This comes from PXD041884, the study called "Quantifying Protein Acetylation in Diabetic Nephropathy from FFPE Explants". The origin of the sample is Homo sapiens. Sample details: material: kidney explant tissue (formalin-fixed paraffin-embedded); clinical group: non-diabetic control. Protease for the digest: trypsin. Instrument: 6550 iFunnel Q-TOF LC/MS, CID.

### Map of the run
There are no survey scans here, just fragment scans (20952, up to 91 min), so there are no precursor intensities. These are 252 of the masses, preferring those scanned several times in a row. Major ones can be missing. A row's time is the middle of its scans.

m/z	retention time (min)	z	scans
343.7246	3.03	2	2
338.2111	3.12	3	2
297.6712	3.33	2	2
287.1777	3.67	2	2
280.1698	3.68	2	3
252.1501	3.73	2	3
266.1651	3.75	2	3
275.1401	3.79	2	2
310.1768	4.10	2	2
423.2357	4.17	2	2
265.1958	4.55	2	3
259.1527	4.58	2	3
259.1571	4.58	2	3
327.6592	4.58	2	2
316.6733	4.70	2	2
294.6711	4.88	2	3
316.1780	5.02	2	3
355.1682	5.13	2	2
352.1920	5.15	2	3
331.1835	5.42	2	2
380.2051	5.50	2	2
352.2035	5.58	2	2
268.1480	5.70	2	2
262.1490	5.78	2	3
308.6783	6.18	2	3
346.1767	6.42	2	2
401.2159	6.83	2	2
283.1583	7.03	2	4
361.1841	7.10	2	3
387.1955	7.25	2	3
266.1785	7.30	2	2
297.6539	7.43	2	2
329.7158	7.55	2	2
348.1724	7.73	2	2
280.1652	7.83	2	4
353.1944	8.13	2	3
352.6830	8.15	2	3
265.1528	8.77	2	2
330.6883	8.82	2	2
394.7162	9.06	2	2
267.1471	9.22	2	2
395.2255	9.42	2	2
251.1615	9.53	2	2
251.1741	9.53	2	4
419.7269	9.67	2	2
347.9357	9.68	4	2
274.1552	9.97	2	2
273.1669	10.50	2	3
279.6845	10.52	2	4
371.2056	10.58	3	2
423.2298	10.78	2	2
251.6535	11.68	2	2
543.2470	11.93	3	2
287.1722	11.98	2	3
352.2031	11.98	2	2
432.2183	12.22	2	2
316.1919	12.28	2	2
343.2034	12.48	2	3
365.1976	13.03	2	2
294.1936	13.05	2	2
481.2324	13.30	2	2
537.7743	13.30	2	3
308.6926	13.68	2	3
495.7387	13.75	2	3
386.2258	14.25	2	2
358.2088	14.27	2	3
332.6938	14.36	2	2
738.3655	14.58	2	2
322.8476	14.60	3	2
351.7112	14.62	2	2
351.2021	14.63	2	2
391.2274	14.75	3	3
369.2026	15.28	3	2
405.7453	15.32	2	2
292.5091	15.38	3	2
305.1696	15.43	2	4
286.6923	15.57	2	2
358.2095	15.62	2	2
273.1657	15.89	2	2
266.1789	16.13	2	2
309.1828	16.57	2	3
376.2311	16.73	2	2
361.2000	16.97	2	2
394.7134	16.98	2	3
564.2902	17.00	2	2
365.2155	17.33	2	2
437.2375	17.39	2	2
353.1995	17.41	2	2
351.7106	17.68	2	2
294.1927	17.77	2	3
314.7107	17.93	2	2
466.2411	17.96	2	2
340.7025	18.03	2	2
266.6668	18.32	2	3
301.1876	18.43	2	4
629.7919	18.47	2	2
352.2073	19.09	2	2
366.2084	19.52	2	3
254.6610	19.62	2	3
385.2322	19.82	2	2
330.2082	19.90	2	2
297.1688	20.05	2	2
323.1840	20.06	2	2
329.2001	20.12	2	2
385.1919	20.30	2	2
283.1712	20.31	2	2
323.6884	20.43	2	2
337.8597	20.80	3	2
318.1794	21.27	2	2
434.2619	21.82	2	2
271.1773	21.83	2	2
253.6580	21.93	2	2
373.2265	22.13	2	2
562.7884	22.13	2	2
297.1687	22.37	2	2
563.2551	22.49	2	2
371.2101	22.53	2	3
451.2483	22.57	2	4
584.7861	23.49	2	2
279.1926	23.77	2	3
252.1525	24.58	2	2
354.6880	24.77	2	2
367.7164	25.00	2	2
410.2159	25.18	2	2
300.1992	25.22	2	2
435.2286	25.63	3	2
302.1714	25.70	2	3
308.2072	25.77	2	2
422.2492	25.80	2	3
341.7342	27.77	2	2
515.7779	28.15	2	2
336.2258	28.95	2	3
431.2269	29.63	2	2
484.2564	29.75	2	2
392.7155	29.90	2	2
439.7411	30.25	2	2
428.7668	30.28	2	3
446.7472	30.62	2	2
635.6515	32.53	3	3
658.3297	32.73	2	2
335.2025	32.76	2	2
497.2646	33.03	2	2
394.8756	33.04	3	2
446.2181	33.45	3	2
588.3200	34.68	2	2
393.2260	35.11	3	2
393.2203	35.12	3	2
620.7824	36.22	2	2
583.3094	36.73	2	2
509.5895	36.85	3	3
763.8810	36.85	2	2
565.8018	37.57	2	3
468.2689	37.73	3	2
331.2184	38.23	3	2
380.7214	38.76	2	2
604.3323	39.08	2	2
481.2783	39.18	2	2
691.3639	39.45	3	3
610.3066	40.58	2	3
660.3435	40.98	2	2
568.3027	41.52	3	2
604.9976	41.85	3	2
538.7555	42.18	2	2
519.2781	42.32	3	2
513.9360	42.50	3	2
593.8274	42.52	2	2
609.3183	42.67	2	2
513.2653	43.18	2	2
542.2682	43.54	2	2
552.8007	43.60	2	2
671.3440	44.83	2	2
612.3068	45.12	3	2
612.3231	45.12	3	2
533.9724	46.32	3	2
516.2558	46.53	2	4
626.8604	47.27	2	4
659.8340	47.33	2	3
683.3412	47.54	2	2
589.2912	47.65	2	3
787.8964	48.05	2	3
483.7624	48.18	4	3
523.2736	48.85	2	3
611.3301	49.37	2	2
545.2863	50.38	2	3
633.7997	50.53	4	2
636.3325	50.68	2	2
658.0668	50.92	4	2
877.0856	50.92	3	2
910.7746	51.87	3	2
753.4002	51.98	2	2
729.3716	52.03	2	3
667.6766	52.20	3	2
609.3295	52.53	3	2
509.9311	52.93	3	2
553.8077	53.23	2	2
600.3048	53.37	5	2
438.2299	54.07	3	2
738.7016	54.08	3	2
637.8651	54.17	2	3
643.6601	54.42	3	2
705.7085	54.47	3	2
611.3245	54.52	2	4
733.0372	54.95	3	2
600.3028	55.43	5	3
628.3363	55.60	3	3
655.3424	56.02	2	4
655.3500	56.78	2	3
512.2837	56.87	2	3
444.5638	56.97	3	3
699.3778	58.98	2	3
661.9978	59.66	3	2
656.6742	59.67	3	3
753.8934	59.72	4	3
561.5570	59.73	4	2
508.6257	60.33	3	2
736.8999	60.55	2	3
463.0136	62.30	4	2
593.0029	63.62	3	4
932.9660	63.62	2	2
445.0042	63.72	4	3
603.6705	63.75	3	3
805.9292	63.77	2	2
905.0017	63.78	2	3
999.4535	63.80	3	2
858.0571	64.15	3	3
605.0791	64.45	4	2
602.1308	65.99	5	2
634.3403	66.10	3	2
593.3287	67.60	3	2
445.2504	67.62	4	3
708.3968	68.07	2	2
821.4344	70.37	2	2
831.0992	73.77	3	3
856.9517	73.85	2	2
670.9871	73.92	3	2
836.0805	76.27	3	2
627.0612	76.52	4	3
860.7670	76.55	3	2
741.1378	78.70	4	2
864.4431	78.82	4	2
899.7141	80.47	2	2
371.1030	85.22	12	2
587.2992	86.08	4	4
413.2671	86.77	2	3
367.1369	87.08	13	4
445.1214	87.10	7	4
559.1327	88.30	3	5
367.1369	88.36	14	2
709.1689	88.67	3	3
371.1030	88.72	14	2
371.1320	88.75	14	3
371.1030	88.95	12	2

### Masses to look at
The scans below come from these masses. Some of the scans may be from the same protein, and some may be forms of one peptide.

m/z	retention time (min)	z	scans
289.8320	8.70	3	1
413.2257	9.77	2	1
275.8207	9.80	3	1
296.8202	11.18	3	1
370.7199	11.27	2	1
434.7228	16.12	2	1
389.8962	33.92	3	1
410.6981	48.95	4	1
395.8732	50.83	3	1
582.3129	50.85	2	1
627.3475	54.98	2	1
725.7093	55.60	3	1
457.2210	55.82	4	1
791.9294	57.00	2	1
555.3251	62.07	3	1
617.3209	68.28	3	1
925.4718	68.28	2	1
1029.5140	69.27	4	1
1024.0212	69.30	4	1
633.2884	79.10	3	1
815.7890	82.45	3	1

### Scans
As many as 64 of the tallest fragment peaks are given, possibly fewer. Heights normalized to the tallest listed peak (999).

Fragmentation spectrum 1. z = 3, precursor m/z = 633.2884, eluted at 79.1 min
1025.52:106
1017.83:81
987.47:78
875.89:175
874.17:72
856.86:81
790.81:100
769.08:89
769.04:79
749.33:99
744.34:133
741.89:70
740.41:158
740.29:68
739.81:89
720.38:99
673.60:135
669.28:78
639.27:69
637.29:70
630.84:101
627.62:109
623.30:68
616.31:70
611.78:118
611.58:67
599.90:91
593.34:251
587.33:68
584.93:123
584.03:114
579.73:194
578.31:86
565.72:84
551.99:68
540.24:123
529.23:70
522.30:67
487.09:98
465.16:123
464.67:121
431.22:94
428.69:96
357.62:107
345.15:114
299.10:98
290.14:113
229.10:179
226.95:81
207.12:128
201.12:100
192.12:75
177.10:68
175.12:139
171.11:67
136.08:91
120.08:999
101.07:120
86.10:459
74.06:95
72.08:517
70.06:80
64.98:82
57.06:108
Fragment annotation:
| m/z | ion |
|---|---|
| 175.12 | y1 +R |
| 522.30 | y4 +SFI |
| 593.34 | y5 +A |
| 740.41 | y6 +F |
| 611.78 | y10 2+ |
| 875.89 | y15 2+ |
| 177.10 | a2 |
| 627.62 | prec-NH3 3+ |
| 72.08 | V immonium |
| 86.10 | L/I immonium |
| 101.07 | Q immonium |
| 120.08 | F immonium |
Leading candidate: FGVEQDVDMVFASFIR with a calcium ion in place of two protons (+37.947 Da) (unlocalised)
ID confidence: 0.40
Also possible: something else - 0.60
Protein: Pyruvate kinase PKM (PKM, P14618), if the peptide is right

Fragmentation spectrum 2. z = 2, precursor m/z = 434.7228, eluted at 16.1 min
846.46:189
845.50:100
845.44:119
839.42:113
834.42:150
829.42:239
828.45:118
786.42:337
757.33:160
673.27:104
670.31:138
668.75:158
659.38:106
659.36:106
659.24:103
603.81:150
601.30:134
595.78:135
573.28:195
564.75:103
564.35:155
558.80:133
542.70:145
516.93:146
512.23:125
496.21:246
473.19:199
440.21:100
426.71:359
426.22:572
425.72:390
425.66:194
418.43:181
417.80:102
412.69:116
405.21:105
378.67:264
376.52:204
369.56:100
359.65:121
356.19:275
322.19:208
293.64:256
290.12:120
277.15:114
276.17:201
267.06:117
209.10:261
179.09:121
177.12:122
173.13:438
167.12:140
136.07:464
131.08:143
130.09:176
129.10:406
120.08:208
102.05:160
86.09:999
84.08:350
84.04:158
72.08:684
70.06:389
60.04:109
Fragment annotation:
| m/z | ion |
|---|---|
| 426.22 | y3 +HNR |
| 425.72 | prec-H2O 2+ |
| 84.04 | E-H2O immonium |
Leading candidate: KENAHNR
ID confidence: 0.60
Also possible: something else - 0.40
Protein: Isoform 6 of Melanoma inhibitory activity protein 2 (MIA2, Q96PC5-7) (or a close relative), if the peptide is right

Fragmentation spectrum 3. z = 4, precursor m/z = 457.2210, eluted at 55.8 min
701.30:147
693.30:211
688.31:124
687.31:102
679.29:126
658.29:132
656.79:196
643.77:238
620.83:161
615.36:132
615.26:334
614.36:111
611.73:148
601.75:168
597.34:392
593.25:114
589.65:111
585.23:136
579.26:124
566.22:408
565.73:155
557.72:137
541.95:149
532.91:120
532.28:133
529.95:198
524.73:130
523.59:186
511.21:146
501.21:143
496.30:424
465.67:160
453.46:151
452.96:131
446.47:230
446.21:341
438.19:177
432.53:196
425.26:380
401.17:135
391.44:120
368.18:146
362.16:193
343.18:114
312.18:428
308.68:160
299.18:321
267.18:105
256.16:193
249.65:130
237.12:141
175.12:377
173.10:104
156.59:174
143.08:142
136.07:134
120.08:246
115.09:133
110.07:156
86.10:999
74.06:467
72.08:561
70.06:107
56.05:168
Fragment annotation:
| m/z | ion |
|---|---|
| 175.12 | y1 +R |
| 312.18 | y2 +H |
| 156.59 | y2 2+ |
| 425.26 | y3 +L |
| 496.30 | y4 +A |
| 597.34 | y5 +T |
| 299.18 | y5 2+ |
| 452.96 | prec-NH3 4+ |
| 511.21 | internal PGPSGD |
| 70.06 | P immonium |
| 74.06 | T immonium |
| 86.10 | L/I immonium |
| 110.07 | H immonium |
Leading candidate: M[+15.9949]GQPGPSGDSDLATALHR
ID confidence: 0.70
Also possible: MGQP[+15.9949]GPSGDSDLATALHR - 0.20
Localization is not certain.
Protein: Trafficking kinesin-binding protein 2 (TRAK2, O60296)

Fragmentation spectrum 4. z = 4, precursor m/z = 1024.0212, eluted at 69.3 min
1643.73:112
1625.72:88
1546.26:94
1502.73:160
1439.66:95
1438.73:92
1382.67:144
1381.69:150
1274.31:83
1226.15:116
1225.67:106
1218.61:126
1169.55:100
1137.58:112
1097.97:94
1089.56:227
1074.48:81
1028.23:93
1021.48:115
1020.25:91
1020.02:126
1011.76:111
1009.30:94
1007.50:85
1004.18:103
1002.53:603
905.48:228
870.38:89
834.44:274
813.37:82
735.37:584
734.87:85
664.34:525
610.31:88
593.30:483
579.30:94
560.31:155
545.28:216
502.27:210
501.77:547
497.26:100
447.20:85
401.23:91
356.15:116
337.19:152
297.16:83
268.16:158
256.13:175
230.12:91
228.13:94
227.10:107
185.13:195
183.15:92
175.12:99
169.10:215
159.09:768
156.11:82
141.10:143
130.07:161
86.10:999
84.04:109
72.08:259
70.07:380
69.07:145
Fragment annotation:
| m/z | ion |
|---|---|
| 175.12 | y1 +R |
| 593.30 | y5 |
| 297.16 | y5 2+ |
| 664.34 | y6 +A |
| 735.37 | y7 +A |
| 834.44 | y8 +V |
| 905.48 | y9 +A |
| 1002.53 | y10 +P |
| 501.77 | y10 2+ |
| 1089.56 | y11 +S |
| 545.28 | y11 2+ |
| 1218.61 | y12 +E |
| 1225.67 | y24 2+ |
| 870.38 | b7 |
| 1169.55 | b9 +WL |
| 1643.73 | b14 |
| 1381.69 | b25 2+ |
| 1502.73 | b27 2+ +IE |
| 1546.26 | b28 2+ +S |
| 1439.66 | b13-H2O |
| 1625.72 | b14-H2O |
| 183.15 | a2 |
| 141.10 | internal PA-CO |
| 169.10 | internal PA |
| 185.13 | internal AI |
| 227.10 | internal PE |
| 228.13 | internal LGG |
| 256.13 | internal SPA |
| 268.16 | internal PAV |
| 337.19 | internal PPAA |
| 70.07 | P immonium |
| 72.08 | V immonium |
| 84.04 | E-H2O immonium |
| 86.10 | L/I immonium |
| 159.09 | W immonium |
Leading candidate: LPEEWSQWLGGSSWPGYVRPLPPAAIESPAVAAPAYSR
ID confidence: 0.90
Protein: Heat shock protein beta-1 (HSPB1, P04792)

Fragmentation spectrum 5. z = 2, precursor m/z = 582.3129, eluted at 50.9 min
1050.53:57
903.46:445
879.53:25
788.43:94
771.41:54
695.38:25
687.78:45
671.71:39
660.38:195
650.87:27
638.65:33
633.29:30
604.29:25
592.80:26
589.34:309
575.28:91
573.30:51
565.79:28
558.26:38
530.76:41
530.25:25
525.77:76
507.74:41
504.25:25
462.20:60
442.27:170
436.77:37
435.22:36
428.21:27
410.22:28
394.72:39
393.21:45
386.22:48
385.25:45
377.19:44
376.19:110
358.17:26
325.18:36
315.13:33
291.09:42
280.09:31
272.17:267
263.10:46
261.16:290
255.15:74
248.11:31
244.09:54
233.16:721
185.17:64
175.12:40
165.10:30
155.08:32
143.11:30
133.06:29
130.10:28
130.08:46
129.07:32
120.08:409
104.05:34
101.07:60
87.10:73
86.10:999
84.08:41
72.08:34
Fragment annotation:
| m/z | ion |
|---|---|
| 175.12 | y1 +R |
| 272.17 | y2 +P |
| 385.25 | y3 +L |
| 442.27 | y4 +G |
| 589.34 | y5 +F |
| 660.38 | y6 +A |
| 788.43 | y7 +Q |
| 394.72 | y7 2+ |
| 903.46 | y8 +D |
| 1050.53 | y9 +F |
| 525.77 | y9 2+ |
| 261.16 | b2 +LF |
| 376.19 | b3 +D |
| 504.25 | b4 +Q |
| 575.28 | b5 +A |
| 255.15 | y2-NH3 |
| 771.41 | y7-NH3 |
| 386.22 | y7-NH3 2+ |
| 558.26 | b5-NH3 |
| 233.16 | a2 |
| 573.30 | prec-H2O 2+ |
| 244.09 | internal DQ |
| 263.10 | internal FD |
| 315.13 | internal DQA |
| 462.20 | internal FDQA |
| 86.10 | L/I immonium |
| 101.07 | Q immonium |
| 120.08 | F immonium |
Leading candidate: LFDQAFGLPR
ID confidence: 0.99
Protein: Heat shock protein beta-1 (HSPB1, P04792)

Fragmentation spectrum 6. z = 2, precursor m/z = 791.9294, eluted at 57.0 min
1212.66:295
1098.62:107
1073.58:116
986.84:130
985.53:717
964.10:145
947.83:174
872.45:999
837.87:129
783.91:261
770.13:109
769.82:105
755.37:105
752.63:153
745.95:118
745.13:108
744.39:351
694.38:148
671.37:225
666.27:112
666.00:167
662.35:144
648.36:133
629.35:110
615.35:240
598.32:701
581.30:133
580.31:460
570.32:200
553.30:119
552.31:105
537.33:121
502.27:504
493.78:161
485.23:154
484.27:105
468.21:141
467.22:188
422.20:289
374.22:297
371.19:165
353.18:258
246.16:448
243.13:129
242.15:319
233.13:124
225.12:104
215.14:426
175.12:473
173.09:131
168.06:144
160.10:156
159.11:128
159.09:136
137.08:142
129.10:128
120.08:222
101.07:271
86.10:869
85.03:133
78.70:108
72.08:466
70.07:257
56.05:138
Fragment annotation:
| m/z | ion |
|---|---|
| 175.12 | y1 +R |
| 246.16 | y2 +A |
| 374.22 | y3 +Q |
| 502.27 | y4 +Q |
| 615.35 | y5 +L |
| 744.39 | y6 +E |
| 872.45 | y7 +Q |
| 985.53 | y8 +I |
| 1098.62 | y9 +L |
| 1212.66 | y10 +N |
| 243.13 | b2 +EL |
| 371.19 | b3 +Q |
| 485.23 | b4 +N |
| 598.32 | b5 +L |
| 484.27 | y8-H2O 2+ |
| 662.35 | y11-NH3 2+ |
| 225.12 | b2-H2O |
| 353.18 | b3-H2O |
| 467.22 | b4-H2O |
| 468.21 | b4-NH3 |
| 580.31 | b5-H2O |
| 581.30 | b5-NH3 |
| 694.38 | b6-NH3 |
| 215.14 | a2 |
| 570.32 | a5 |
| 242.15 | internal LQ |
| 86.10 | L/I immonium |
| 101.07 | Q immonium |
Leading candidate: ELQNLIQELQQAR
ID confidence: 0.99
Protein: Calbindin (CALB1, P05937)

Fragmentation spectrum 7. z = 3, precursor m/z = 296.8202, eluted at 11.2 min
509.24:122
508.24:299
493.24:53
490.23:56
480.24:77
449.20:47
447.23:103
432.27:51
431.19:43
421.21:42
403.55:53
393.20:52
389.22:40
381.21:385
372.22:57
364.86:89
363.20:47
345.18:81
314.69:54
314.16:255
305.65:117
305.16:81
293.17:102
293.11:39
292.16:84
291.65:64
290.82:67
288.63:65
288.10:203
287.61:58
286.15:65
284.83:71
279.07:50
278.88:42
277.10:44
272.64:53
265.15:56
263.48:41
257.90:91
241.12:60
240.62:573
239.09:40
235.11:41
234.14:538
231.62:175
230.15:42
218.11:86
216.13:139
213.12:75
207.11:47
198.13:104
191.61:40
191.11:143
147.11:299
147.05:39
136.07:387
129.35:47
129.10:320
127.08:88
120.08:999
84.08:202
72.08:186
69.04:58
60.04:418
Fragment annotation:
| m/z | ion |
|---|---|
| 147.11 | y1 +K |
| 234.14 | y2 +S |
| 381.21 | y3 +F |
| 191.11 | y3 2+ |
| 272.64 | y4 2+ +Y |
| 216.13 | b2 +SK |
| 345.18 | b3 +E |
| 508.24 | b4 +Y |
| 129.10 | y1-H2O |
| 363.20 | y3-H2O |
| 198.13 | b2-H2O |
| 490.23 | b4-H2O |
| 60.04 | a1 |
| 480.24 | a4 |
| 290.82 | prec-H2O 3+ |
| 421.21 | internal KEY |
| 84.08 | K-NH3 immonium |
| 120.08 | F immonium |
| 136.07 | Y immonium |
Leading candidate: SKEYFSK
ID confidence: 0.98
Protein: Peroxiredoxin-1 (PRDX1, Q06830) (or a close relative)

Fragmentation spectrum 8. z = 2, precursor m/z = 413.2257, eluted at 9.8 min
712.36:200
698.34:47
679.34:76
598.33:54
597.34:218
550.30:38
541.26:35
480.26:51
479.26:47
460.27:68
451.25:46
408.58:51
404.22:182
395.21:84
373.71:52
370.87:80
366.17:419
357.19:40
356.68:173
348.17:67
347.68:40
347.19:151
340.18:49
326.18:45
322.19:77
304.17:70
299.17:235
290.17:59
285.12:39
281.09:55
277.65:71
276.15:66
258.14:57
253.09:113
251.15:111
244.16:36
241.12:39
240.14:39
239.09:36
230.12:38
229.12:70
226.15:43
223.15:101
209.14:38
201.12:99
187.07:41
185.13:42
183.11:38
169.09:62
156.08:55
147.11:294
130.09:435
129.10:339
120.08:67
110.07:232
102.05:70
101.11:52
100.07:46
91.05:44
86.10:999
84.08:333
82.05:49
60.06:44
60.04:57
Fragment annotation:
| m/z | ion |
|---|---|
| 147.11 | y1 +K |
| 276.15 | y2 +E |
| 347.19 | y3 +A |
| 460.27 | y4 +L |
| 597.34 | y5 +H |
| 299.17 | y5 2+ |
| 712.36 | y6 +D |
| 356.68 | y6 2+ |
| 229.12 | b2 +LD |
| 366.17 | b3 +H |
| 479.26 | b4 +L |
| 240.14 | b4 2+ |
| 550.30 | b5 +A |
| 679.34 | b6 +E |
| 340.18 | b6 2+ |
| 129.10 | y1-H2O |
| 130.09 | y1-NH3 |
| 258.14 | y2-H2O |
| 290.17 | y5-H2O 2+ |
| 347.68 | y6-H2O 2+ |
| 348.17 | b3-H2O |
| 201.12 | a2 |
| 404.22 | prec-H2O 2+ |
| 185.13 | internal LA |
| 223.15 | internal HL-CO |
| 251.15 | internal HL |
| 253.09 | internal DH |
| 322.19 | internal HLA |
| 84.08 | K-NH3 immonium |
| 86.10 | L/I immonium |
| 101.11 | K immonium |
| 102.05 | E immonium |
| 110.07 | H immonium |
Leading candidate: LDHLAEK
ID confidence: 0.99
Protein: Alpha-actinin-4 (ACTN4, O43707) (or a close relative)

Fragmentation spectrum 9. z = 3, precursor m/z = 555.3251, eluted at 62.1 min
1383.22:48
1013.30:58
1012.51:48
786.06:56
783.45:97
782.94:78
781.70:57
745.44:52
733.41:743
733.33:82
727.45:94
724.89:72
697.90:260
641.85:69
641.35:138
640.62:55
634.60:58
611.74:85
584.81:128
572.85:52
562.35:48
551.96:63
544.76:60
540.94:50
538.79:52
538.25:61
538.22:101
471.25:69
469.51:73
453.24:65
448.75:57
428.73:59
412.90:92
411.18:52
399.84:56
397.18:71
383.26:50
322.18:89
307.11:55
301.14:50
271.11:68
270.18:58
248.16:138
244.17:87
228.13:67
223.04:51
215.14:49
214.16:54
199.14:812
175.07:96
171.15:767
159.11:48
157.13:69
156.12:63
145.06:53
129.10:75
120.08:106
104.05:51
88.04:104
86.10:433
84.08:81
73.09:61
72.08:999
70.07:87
Fragment annotation:
| m/z | ion |
|---|---|
| 248.16 | y2 +TK |
| 471.25 | y9 2+ |
| 1012.51 | y10 +A |
| 584.81 | y12 2+ +GV |
| 641.35 | y13 2+ +I |
| 697.90 | y14 2+ +L |
| 733.41 | y15 2+ +A |
| 782.94 | y16 2+ +V |
| 199.14 | b2 +VV |
| 270.18 | b3 +A |
| 383.26 | b4 +L |
| 129.10 | y1-H2O |
| 724.89 | y15-NH3 2+ |
| 171.15 | a2 |
| 228.13 | internal GVA |
| 72.08 | V immonium |
| 84.08 | K-NH3 immonium |
| 86.10 | L/I immonium |
Leading candidate: VVALIGVATAADTLVTK + a sodium ion in place of a proton (+21.982 Da) (site open)
ID confidence: 0.90
Protein: Palmitoyl-protein thioesterase ABHD10, mitochondrial (ABHD10, Q9NUJ1)

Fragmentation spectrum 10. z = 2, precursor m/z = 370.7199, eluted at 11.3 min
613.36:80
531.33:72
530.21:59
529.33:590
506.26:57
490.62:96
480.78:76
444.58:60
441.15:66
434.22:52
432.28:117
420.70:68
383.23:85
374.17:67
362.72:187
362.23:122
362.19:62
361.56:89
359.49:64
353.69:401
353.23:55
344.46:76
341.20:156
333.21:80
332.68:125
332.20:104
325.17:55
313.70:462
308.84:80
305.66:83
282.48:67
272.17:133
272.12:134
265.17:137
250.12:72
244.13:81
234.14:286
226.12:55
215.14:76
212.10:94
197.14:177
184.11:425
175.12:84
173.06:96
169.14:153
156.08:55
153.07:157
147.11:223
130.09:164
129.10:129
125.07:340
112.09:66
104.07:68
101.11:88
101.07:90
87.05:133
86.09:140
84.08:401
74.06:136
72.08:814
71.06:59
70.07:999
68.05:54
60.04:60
Fragment annotation:
| m/z | ion |
|---|---|
| 147.11 | y1 +K |
| 234.14 | y2 +S |
| 333.21 | y3 +V |
| 432.28 | y4 +V |
| 529.33 | y5 +P |
| 265.17 | y5 2+ |
| 313.70 | y6 2+ +P |
| 212.10 | b2 +NP |
| 129.10 | y1-H2O |
| 130.09 | y1-NH3 |
| 87.05 | a1 |
| 184.11 | a2 |
| 383.23 | internal PVVS |
| 60.04 | S immonium |
| 70.07 | P immonium |
| 72.08 | V immonium |
| 84.08 | K-NH3 immonium |
| 101.11 | K immonium |
Leading candidate: NPPVVSK
ID confidence: 0.99
Protein: Bifunctional epoxide hydrolase 2 (EPHX2, P34913)

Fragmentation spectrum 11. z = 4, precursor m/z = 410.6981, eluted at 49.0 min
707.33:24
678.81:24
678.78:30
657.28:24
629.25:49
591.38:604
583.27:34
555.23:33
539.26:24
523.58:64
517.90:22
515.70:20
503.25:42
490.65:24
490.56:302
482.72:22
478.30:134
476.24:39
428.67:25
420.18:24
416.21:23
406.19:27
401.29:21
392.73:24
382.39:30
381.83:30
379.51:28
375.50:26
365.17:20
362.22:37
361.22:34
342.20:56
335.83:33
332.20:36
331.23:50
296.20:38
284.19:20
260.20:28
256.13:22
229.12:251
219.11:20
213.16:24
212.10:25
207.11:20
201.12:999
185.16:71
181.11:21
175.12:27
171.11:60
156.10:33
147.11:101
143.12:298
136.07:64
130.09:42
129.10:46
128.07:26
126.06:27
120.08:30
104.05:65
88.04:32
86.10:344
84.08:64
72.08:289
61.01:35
Fragment annotation: none made
Leading candidate: unknown

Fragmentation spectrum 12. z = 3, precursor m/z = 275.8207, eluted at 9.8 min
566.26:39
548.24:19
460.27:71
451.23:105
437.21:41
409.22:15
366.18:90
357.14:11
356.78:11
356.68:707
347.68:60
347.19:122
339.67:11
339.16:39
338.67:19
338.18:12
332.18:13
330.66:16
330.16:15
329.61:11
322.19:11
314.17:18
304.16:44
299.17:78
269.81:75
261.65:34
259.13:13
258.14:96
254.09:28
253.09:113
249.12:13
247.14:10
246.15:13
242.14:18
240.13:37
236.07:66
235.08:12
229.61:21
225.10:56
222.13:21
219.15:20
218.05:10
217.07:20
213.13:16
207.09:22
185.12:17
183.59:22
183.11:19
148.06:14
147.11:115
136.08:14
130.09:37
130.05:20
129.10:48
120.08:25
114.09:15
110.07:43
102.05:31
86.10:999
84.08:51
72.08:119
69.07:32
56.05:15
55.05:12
The same neutral mass as scan 8, at another charge and at about the same time. Recurring here: scan 8's b3, b4 2+, y1, y3, y4, y5 2+ and y6 2+.
Fragment annotation:
| m/z | ion |
|---|---|
| 147.11 | y1 +K |
| 347.19 | y3 +AE |
| 460.27 | y4 +L |
| 299.17 | y5 2+ +H |
| 356.68 | y6 2+ +D |
| 366.18 | b3 +LDH |
| 183.59 | b3 2+ |
| 240.13 | b4 2+ +L |
| 129.10 | y1-H2O |
| 130.09 | y1-NH3 |
| 258.14 | y2-H2O |
| 259.13 | y2-NH3 |
| 330.16 | y3-NH3 |
| 222.13 | y4-NH3 2+ |
| 347.68 | y6-H2O 2+ |
| 338.18 | a3 |
| 269.81 | prec-H2O 3+ |
| 225.10 | internal DH-CO |
| 253.09 | internal DH |
| 314.17 | internal LAE |
| 322.19 | internal HLA |
| 437.21 | internal DHLA |
| 451.23 | internal HLAE |
| 84.08 | K-NH3 immonium |
| 86.10 | L/I immonium |
| 102.05 | E immonium |
| 110.07 | H immonium |
Leading candidate: LDHLAEK
ID confidence: 0.99
Protein: Alpha-actinin-4 (ACTN4, O43707) (or a close relative)

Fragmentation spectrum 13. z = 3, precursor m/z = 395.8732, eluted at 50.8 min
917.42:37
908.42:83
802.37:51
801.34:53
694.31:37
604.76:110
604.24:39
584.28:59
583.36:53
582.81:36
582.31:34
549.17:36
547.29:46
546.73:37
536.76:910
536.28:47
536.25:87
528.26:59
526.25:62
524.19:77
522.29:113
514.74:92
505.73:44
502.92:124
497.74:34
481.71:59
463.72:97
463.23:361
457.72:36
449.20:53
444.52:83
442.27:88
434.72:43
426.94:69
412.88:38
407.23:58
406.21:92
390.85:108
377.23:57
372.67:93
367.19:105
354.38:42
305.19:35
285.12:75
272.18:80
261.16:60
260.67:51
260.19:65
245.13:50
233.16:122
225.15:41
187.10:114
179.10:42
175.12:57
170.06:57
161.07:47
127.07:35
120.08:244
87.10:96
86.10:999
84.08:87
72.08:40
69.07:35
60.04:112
Relative to scan 5, this peptide measures about 21.99 Da heavier. Recurring here: scan 5's b2, y1, y2 and y4. Moved by the same mass, divided by the ion's charge: scan 5's y9 2+ to 536.76.
Fragment annotation:
| m/z | ion |
|---|---|
| 175.12 | y1 +R |
| 272.18 | y2 +P |
| 442.27 | y4 +GL |
| 463.23 | y8 2+ |
| 536.76 | y9 2+ +F |
| 261.16 | b2 +LF |
| 801.34 | b7 |
| 908.42 | y8-NH3 |
| 233.16 | a2 |
| 86.10 | L/I immonium |
| 120.08 | F immonium |
| 87.10 | L/I immonium 13C |
Leading candidate: LFDQAFGLPR plus a sodium ion in place of a proton (+21.982 Da), site not determined
ID confidence: 0.85
Also possible: something else - 0.15
Protein: Heat shock protein beta-1 (HSPB1, P04792)

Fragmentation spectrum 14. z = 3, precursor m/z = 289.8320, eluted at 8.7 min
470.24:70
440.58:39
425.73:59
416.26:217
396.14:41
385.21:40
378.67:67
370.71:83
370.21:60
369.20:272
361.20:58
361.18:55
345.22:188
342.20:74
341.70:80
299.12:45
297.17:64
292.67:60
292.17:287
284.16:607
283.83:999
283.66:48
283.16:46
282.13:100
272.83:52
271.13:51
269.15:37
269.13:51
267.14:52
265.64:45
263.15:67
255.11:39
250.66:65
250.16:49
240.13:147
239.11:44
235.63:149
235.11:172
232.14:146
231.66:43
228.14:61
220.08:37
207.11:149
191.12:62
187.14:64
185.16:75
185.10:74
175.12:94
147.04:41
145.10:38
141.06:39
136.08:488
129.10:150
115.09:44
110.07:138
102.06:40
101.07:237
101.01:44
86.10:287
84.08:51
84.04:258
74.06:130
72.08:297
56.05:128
Fragment annotation:
| m/z | ion |
|---|---|
| 175.12 | y1 +R |
| 232.14 | y2 +G |
| 369.20 | y3 +H |
| 470.24 | y4 +T |
| 235.63 | y4 2+ |
| 292.17 | y5 2+ +L |
| 341.70 | y6 2+ +V |
| 228.14 | y6 3+ |
| 370.21 | y7 2+ +G |
| 283.16 | y5-H2O 2+ |
| 361.20 | y7-H2O 2+ |
| 267.14 | b3-H2O |
| 101.07 | a1 |
| 283.83 | prec-H2O 3+ |
| 284.16 | prec-NH3 3+ |
| 239.11 | internal TH |
| 72.08 | V immonium |
| 74.06 | T immonium |
| 84.04 | Q-NH3 immonium |
| 86.10 | L/I immonium |
| 110.07 | H immonium |
Leading candidate: QGVLTHGR
ID confidence: 0.99
Protein: Small ribosomal subunit protein eS6 (RPS6, P62753)

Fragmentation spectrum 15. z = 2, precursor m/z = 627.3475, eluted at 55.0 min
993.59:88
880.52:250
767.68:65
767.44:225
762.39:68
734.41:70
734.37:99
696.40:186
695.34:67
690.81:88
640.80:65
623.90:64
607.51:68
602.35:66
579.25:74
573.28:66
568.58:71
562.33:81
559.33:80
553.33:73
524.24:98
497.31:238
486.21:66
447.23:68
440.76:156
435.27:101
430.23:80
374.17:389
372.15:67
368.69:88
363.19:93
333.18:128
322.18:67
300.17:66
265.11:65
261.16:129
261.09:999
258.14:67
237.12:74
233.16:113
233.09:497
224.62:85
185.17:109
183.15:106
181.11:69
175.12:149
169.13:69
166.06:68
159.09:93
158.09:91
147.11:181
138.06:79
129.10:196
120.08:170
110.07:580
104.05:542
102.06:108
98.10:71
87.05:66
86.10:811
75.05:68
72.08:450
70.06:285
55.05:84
Fragment annotation:
| m/z | ion |
|---|---|
| 147.11 | y1 +K |
| 333.18 | y3 +GE |
| 559.33 | y5 +LL |
| 696.40 | y6 +H |
| 767.44 | y7 +A |
| 880.52 | y8 +L |
| 440.76 | y8 2+ |
| 993.59 | y9 +L |
| 497.31 | y9 2+ |
| 261.09 | b2 +ME |
| 374.17 | b3 +L |
| 695.34 | b6 +LAH |
| 129.10 | y1-H2O |
| 233.09 | a2 |
| 86.10 | L/I immonium |
| 102.06 | E immonium |
| 104.05 | M immonium |
| 110.07 | H immonium |
Leading candidate: MELLAHLLGEK
ID confidence: 0.99
Protein: Glutathione S-transferase kappa 1 (GSTK1, Q9Y2Q3)

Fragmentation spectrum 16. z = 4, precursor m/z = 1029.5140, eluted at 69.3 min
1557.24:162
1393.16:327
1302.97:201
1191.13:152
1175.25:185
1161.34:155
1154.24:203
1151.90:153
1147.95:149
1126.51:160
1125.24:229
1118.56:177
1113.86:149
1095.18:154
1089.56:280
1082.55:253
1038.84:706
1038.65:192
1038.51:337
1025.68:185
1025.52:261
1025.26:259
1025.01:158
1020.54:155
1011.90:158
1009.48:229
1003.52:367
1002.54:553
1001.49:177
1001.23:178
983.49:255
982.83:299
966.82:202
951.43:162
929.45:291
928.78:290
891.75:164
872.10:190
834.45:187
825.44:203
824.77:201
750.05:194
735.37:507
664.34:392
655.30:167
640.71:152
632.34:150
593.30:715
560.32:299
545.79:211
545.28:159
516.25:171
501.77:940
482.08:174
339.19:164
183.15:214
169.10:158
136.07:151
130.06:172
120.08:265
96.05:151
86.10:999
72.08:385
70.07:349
Fragment annotation:
| m/z | ion |
|---|---|
| 593.30 | y5 |
| 664.34 | y6 +A |
| 735.37 | y7 +A |
| 834.45 | y8 +V |
| 1002.54 | y10 +PA |
| 501.77 | y10 2+ |
| 1089.56 | y11 +S |
| 545.28 | y11 2+ |
| 824.77 | y24 3+ |
| 982.83 | y29 3+ |
| 1082.55 | y31 3+ +WL |
| 1125.24 | y32 3+ +Q |
| 1154.24 | y33 3+ +S |
| 1001.23 | y37 4+ |
| 655.30 | b5 |
| 1557.24 | b28 2+ |
| 183.15 | a2 |
| 1025.01 | prec-H2O 4+ |
| 1025.26 | prec-NH3 4+ |
| 169.10 | internal PA |
| 70.07 | P immonium |
| 72.08 | V immonium |
| 86.10 | L/I immonium |
| 136.07 | Y immonium |
| 1001.49 | y37 4+ 13C |
| 1025.52 | prec-NH3 4+ 13C |
Leading candidate: LPEEWSQWLGGSSWPGYVRPLPPAAIESPAVAAPAYSR with a sodium ion in place of a proton (+21.982 Da) (unlocalised)
ID confidence: 0.40
Also possible: something else - 0.60
Protein: Heat shock protein beta-1 (HSPB1, P04792), if the peptide is right

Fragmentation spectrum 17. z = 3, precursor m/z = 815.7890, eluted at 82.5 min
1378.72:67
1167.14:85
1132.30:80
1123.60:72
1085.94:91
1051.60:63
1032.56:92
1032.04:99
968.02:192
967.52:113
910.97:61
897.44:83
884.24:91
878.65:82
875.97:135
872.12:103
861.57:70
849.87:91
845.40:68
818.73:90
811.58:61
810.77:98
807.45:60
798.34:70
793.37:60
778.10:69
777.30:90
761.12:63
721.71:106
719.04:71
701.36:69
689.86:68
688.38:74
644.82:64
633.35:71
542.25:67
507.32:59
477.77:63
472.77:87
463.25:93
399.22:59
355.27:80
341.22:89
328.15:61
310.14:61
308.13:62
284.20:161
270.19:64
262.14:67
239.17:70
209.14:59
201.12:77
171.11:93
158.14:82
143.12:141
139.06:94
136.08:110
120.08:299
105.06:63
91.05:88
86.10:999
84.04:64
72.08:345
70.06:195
Fragment annotation: none made
Leading candidate: no confident match

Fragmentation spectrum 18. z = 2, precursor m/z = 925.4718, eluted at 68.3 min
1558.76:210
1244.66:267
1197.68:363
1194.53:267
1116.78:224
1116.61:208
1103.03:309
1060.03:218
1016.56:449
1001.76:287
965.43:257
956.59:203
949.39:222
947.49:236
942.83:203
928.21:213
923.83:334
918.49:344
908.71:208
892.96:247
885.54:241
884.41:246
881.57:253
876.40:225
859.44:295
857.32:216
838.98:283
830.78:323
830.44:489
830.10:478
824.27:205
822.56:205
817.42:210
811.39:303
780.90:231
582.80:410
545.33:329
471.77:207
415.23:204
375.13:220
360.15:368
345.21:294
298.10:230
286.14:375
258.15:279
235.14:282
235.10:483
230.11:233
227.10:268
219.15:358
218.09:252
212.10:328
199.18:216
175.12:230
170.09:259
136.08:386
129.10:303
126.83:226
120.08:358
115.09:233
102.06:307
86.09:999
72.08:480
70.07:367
Fragment annotation:
| m/z | ion |
|---|---|
| 175.12 | y1 +R |
| 545.33 | y5 |
| 885.54 | y8 +LNI |
| 956.59 | y9 +A |
| 375.13 | b3 +NME |
| 859.44 | y15-H2O 2+ |
| 1558.76 | b14-H2O |
| 218.09 | a2 |
| 72.08 | V immonium |
| 86.09 | L/I immonium |
| 102.06 | E immonium |
| 136.08 | Y immonium |
Leading candidate: NMEDYLQALNISLAVR
ID confidence: 0.90
Protein: Retinol-binding protein 5 (RBP5, P82980)

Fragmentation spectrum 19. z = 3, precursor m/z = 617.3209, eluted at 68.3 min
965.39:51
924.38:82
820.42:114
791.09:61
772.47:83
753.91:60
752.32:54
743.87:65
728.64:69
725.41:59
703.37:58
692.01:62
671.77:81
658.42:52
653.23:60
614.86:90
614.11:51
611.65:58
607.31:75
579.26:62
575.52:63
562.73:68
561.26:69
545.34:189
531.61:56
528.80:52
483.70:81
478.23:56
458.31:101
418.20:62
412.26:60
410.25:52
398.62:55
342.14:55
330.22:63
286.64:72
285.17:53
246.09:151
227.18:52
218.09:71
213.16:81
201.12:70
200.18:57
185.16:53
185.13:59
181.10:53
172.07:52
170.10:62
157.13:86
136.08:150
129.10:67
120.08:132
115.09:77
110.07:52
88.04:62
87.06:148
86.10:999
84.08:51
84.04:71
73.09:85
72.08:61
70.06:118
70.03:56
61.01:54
Fragment annotation:
| m/z | ion |
|---|---|
| 458.31 | y4 |
| 545.34 | y5 +S |
| 658.42 | y6 +I |
| 772.47 | y7 +N |
| 246.09 | b2 +NM |
| 653.23 | b5 +EDY |
| 965.39 | b8 +LQA |
| 87.06 | a1 |
| 218.09 | a2 |
| 611.65 | prec-NH3 3+ |
| 412.26 | internal ALNI |
| 72.08 | V immonium |
| 84.04 | E-H2O immonium |
| 86.10 | L/I immonium |
| 136.08 | Y immonium |
Leading candidate: NMEDYLQALNISLAVR
ID confidence: 0.90
Protein: Retinol-binding protein 5 (RBP5, P82980)

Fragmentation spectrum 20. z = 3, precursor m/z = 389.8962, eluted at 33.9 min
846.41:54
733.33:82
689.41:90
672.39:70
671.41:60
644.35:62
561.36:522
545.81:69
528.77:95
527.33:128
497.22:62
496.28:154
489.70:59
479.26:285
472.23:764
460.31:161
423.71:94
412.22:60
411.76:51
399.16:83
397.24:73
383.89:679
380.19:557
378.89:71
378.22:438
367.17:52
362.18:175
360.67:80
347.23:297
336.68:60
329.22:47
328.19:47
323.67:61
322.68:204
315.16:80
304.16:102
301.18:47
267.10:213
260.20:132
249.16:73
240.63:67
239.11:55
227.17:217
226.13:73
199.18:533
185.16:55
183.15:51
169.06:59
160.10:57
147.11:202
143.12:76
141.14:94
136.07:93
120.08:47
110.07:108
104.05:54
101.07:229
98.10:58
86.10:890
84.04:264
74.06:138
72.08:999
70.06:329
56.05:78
Fragment annotation:
| m/z | ion |
|---|---|
| 147.11 | y1 +K |
| 74.06 | y1 2+ |
| 260.20 | y2 +L |
| 347.23 | y3 +S |
| 460.31 | y4 +L |
| 561.36 | y5 +T |
| 689.41 | y6 +Q |
| 267.10 | b2 +HE |
| 380.19 | b3 +I |
| 479.26 | b4 +V |
| 304.16 | b5 2+ +Q |
| 329.22 | y3-H2O |
| 671.41 | y6-H2O |
| 672.39 | y6-NH3 |
| 362.18 | b3-H2O |
| 239.11 | a2 |
| 383.89 | prec-H2O 3+ |
| 72.08 | V immonium |
| 84.04 | E-H2O immonium |
| 86.10 | L/I immonium |
| 101.07 | Q immonium |
| 110.07 | H immonium |
Leading candidate: HEIVQTLSLK
ID confidence: 0.99
Protein: Methanethiol oxidase (SELENBP1, Q13228)

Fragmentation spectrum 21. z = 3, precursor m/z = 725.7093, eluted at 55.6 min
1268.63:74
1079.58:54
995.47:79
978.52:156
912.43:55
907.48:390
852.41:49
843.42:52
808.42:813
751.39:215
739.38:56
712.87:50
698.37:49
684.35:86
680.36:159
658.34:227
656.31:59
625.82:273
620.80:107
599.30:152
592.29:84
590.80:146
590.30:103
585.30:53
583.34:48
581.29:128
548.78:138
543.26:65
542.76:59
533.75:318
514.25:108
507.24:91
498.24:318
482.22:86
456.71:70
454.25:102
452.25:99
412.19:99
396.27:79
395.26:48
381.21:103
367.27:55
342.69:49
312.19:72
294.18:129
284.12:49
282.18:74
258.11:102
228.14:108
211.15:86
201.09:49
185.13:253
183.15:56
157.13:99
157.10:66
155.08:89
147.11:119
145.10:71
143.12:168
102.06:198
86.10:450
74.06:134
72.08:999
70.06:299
Fragment annotation:
| m/z | ion |
|---|---|
| 147.11 | y1 +K |
| 74.06 | y1 2+ |
| 294.18 | y2 +F |
| 381.21 | y3 +S |
| 452.25 | y4 +A |
| 581.29 | y5 +E |
| 680.36 | y6 +V |
| 751.39 | y7 +A |
| 808.42 | y8 +G |
| 907.48 | y9 +V |
| 454.25 | y9 2+ |
| 978.52 | y10 +A |
| 1079.58 | y11 +T |
| 739.38 | y15 2+ |
| 185.13 | b2 +LA |
| 282.18 | b3 +P |
| 395.26 | b4 +I |
| 583.34 | b6 +TS |
| 698.37 | b7 +D |
| 1268.63 | b13 |
| 157.13 | a2 |
| 367.27 | a4 |
| 157.10 | internal VG |
| 183.15 | internal PI-CO |
| 201.09 | internal EA |
| 211.15 | internal PI |
| 228.14 | internal AVG |
| 312.19 | internal PIT |
| 514.25 | internal PITSD |
| 70.06 | P immonium |
| 72.08 | V immonium |
| 86.10 | L/I immonium |
| 102.06 | E immonium |
Leading candidate: LAPITSDPTEATAVGAVEASFK
ID confidence: 0.99
Protein: Pyruvate kinase PKM (PKM, P14618)

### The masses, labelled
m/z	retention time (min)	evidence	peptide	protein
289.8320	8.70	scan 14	QGVLTHGR	RPS6
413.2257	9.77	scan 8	LDHLAEK	ACTN4 (or a close relative)
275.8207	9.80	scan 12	LDHLAEK	ACTN4 (or a close relative)
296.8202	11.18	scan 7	SKEYFSK	PRDX1 (or a close relative)
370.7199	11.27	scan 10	NPPVVSK	EPHX2
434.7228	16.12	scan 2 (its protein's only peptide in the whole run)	KENAHNR (uncertain)	MIA2 (or a close relative), if the peptide is right (rests on one peptide)
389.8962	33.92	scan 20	HEIVQTLSLK	SELENBP1
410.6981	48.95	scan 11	not assigned	-
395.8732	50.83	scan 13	LFDQAFGLPR, carrying a sodium ion in place of a proton (+21.982 Da) at an undetermined site	HSPB1
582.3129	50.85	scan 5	LFDQAFGLPR	HSPB1
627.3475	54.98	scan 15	MELLAHLLGEK	GSTK1
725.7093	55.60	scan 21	LAPITSDPTEATAVGAVEASFK	PKM
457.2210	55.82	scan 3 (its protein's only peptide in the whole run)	M[+15.9949]GQPGPSGDSDLATALHR (site uncertain)	TRAK2 (rests on one peptide)
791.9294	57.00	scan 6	ELQNLIQELQQAR	CALB1
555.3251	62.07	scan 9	VVALIGVATAADTLVTK with a sodium ion in place of a proton (+21.982 Da) (unlocalised)	ABHD10
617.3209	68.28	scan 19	NMEDYLQALNISLAVR	RBP5
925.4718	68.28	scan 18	NMEDYLQALNISLAVR	RBP5
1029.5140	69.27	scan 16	LPEEWSQWLGGSSWPGYVRPLPPAAIESPAVAAPAYSR + a sodium ion in place of a proton (+21.982 Da) (site open) (only a guess)	HSPB1, if the peptide is right
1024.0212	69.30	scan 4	LPEEWSQWLGGSSWPGYVRPLPPAAIESPAVAAPAYSR	HSPB1
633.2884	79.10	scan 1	FGVEQDVDMVFASFIR plus a calcium ion in place of two protons (+37.947 Da), site not determined (only a guess)	PKM, if the peptide is right
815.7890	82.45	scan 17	not assigned	-

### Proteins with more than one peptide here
- Scans 4, 5 and 13: 2 peptides of Heat shock protein beta-1 (HSPB1, P04792). These scans cover residues 28-75 of its 205 residues. Scan 16 may belong here too.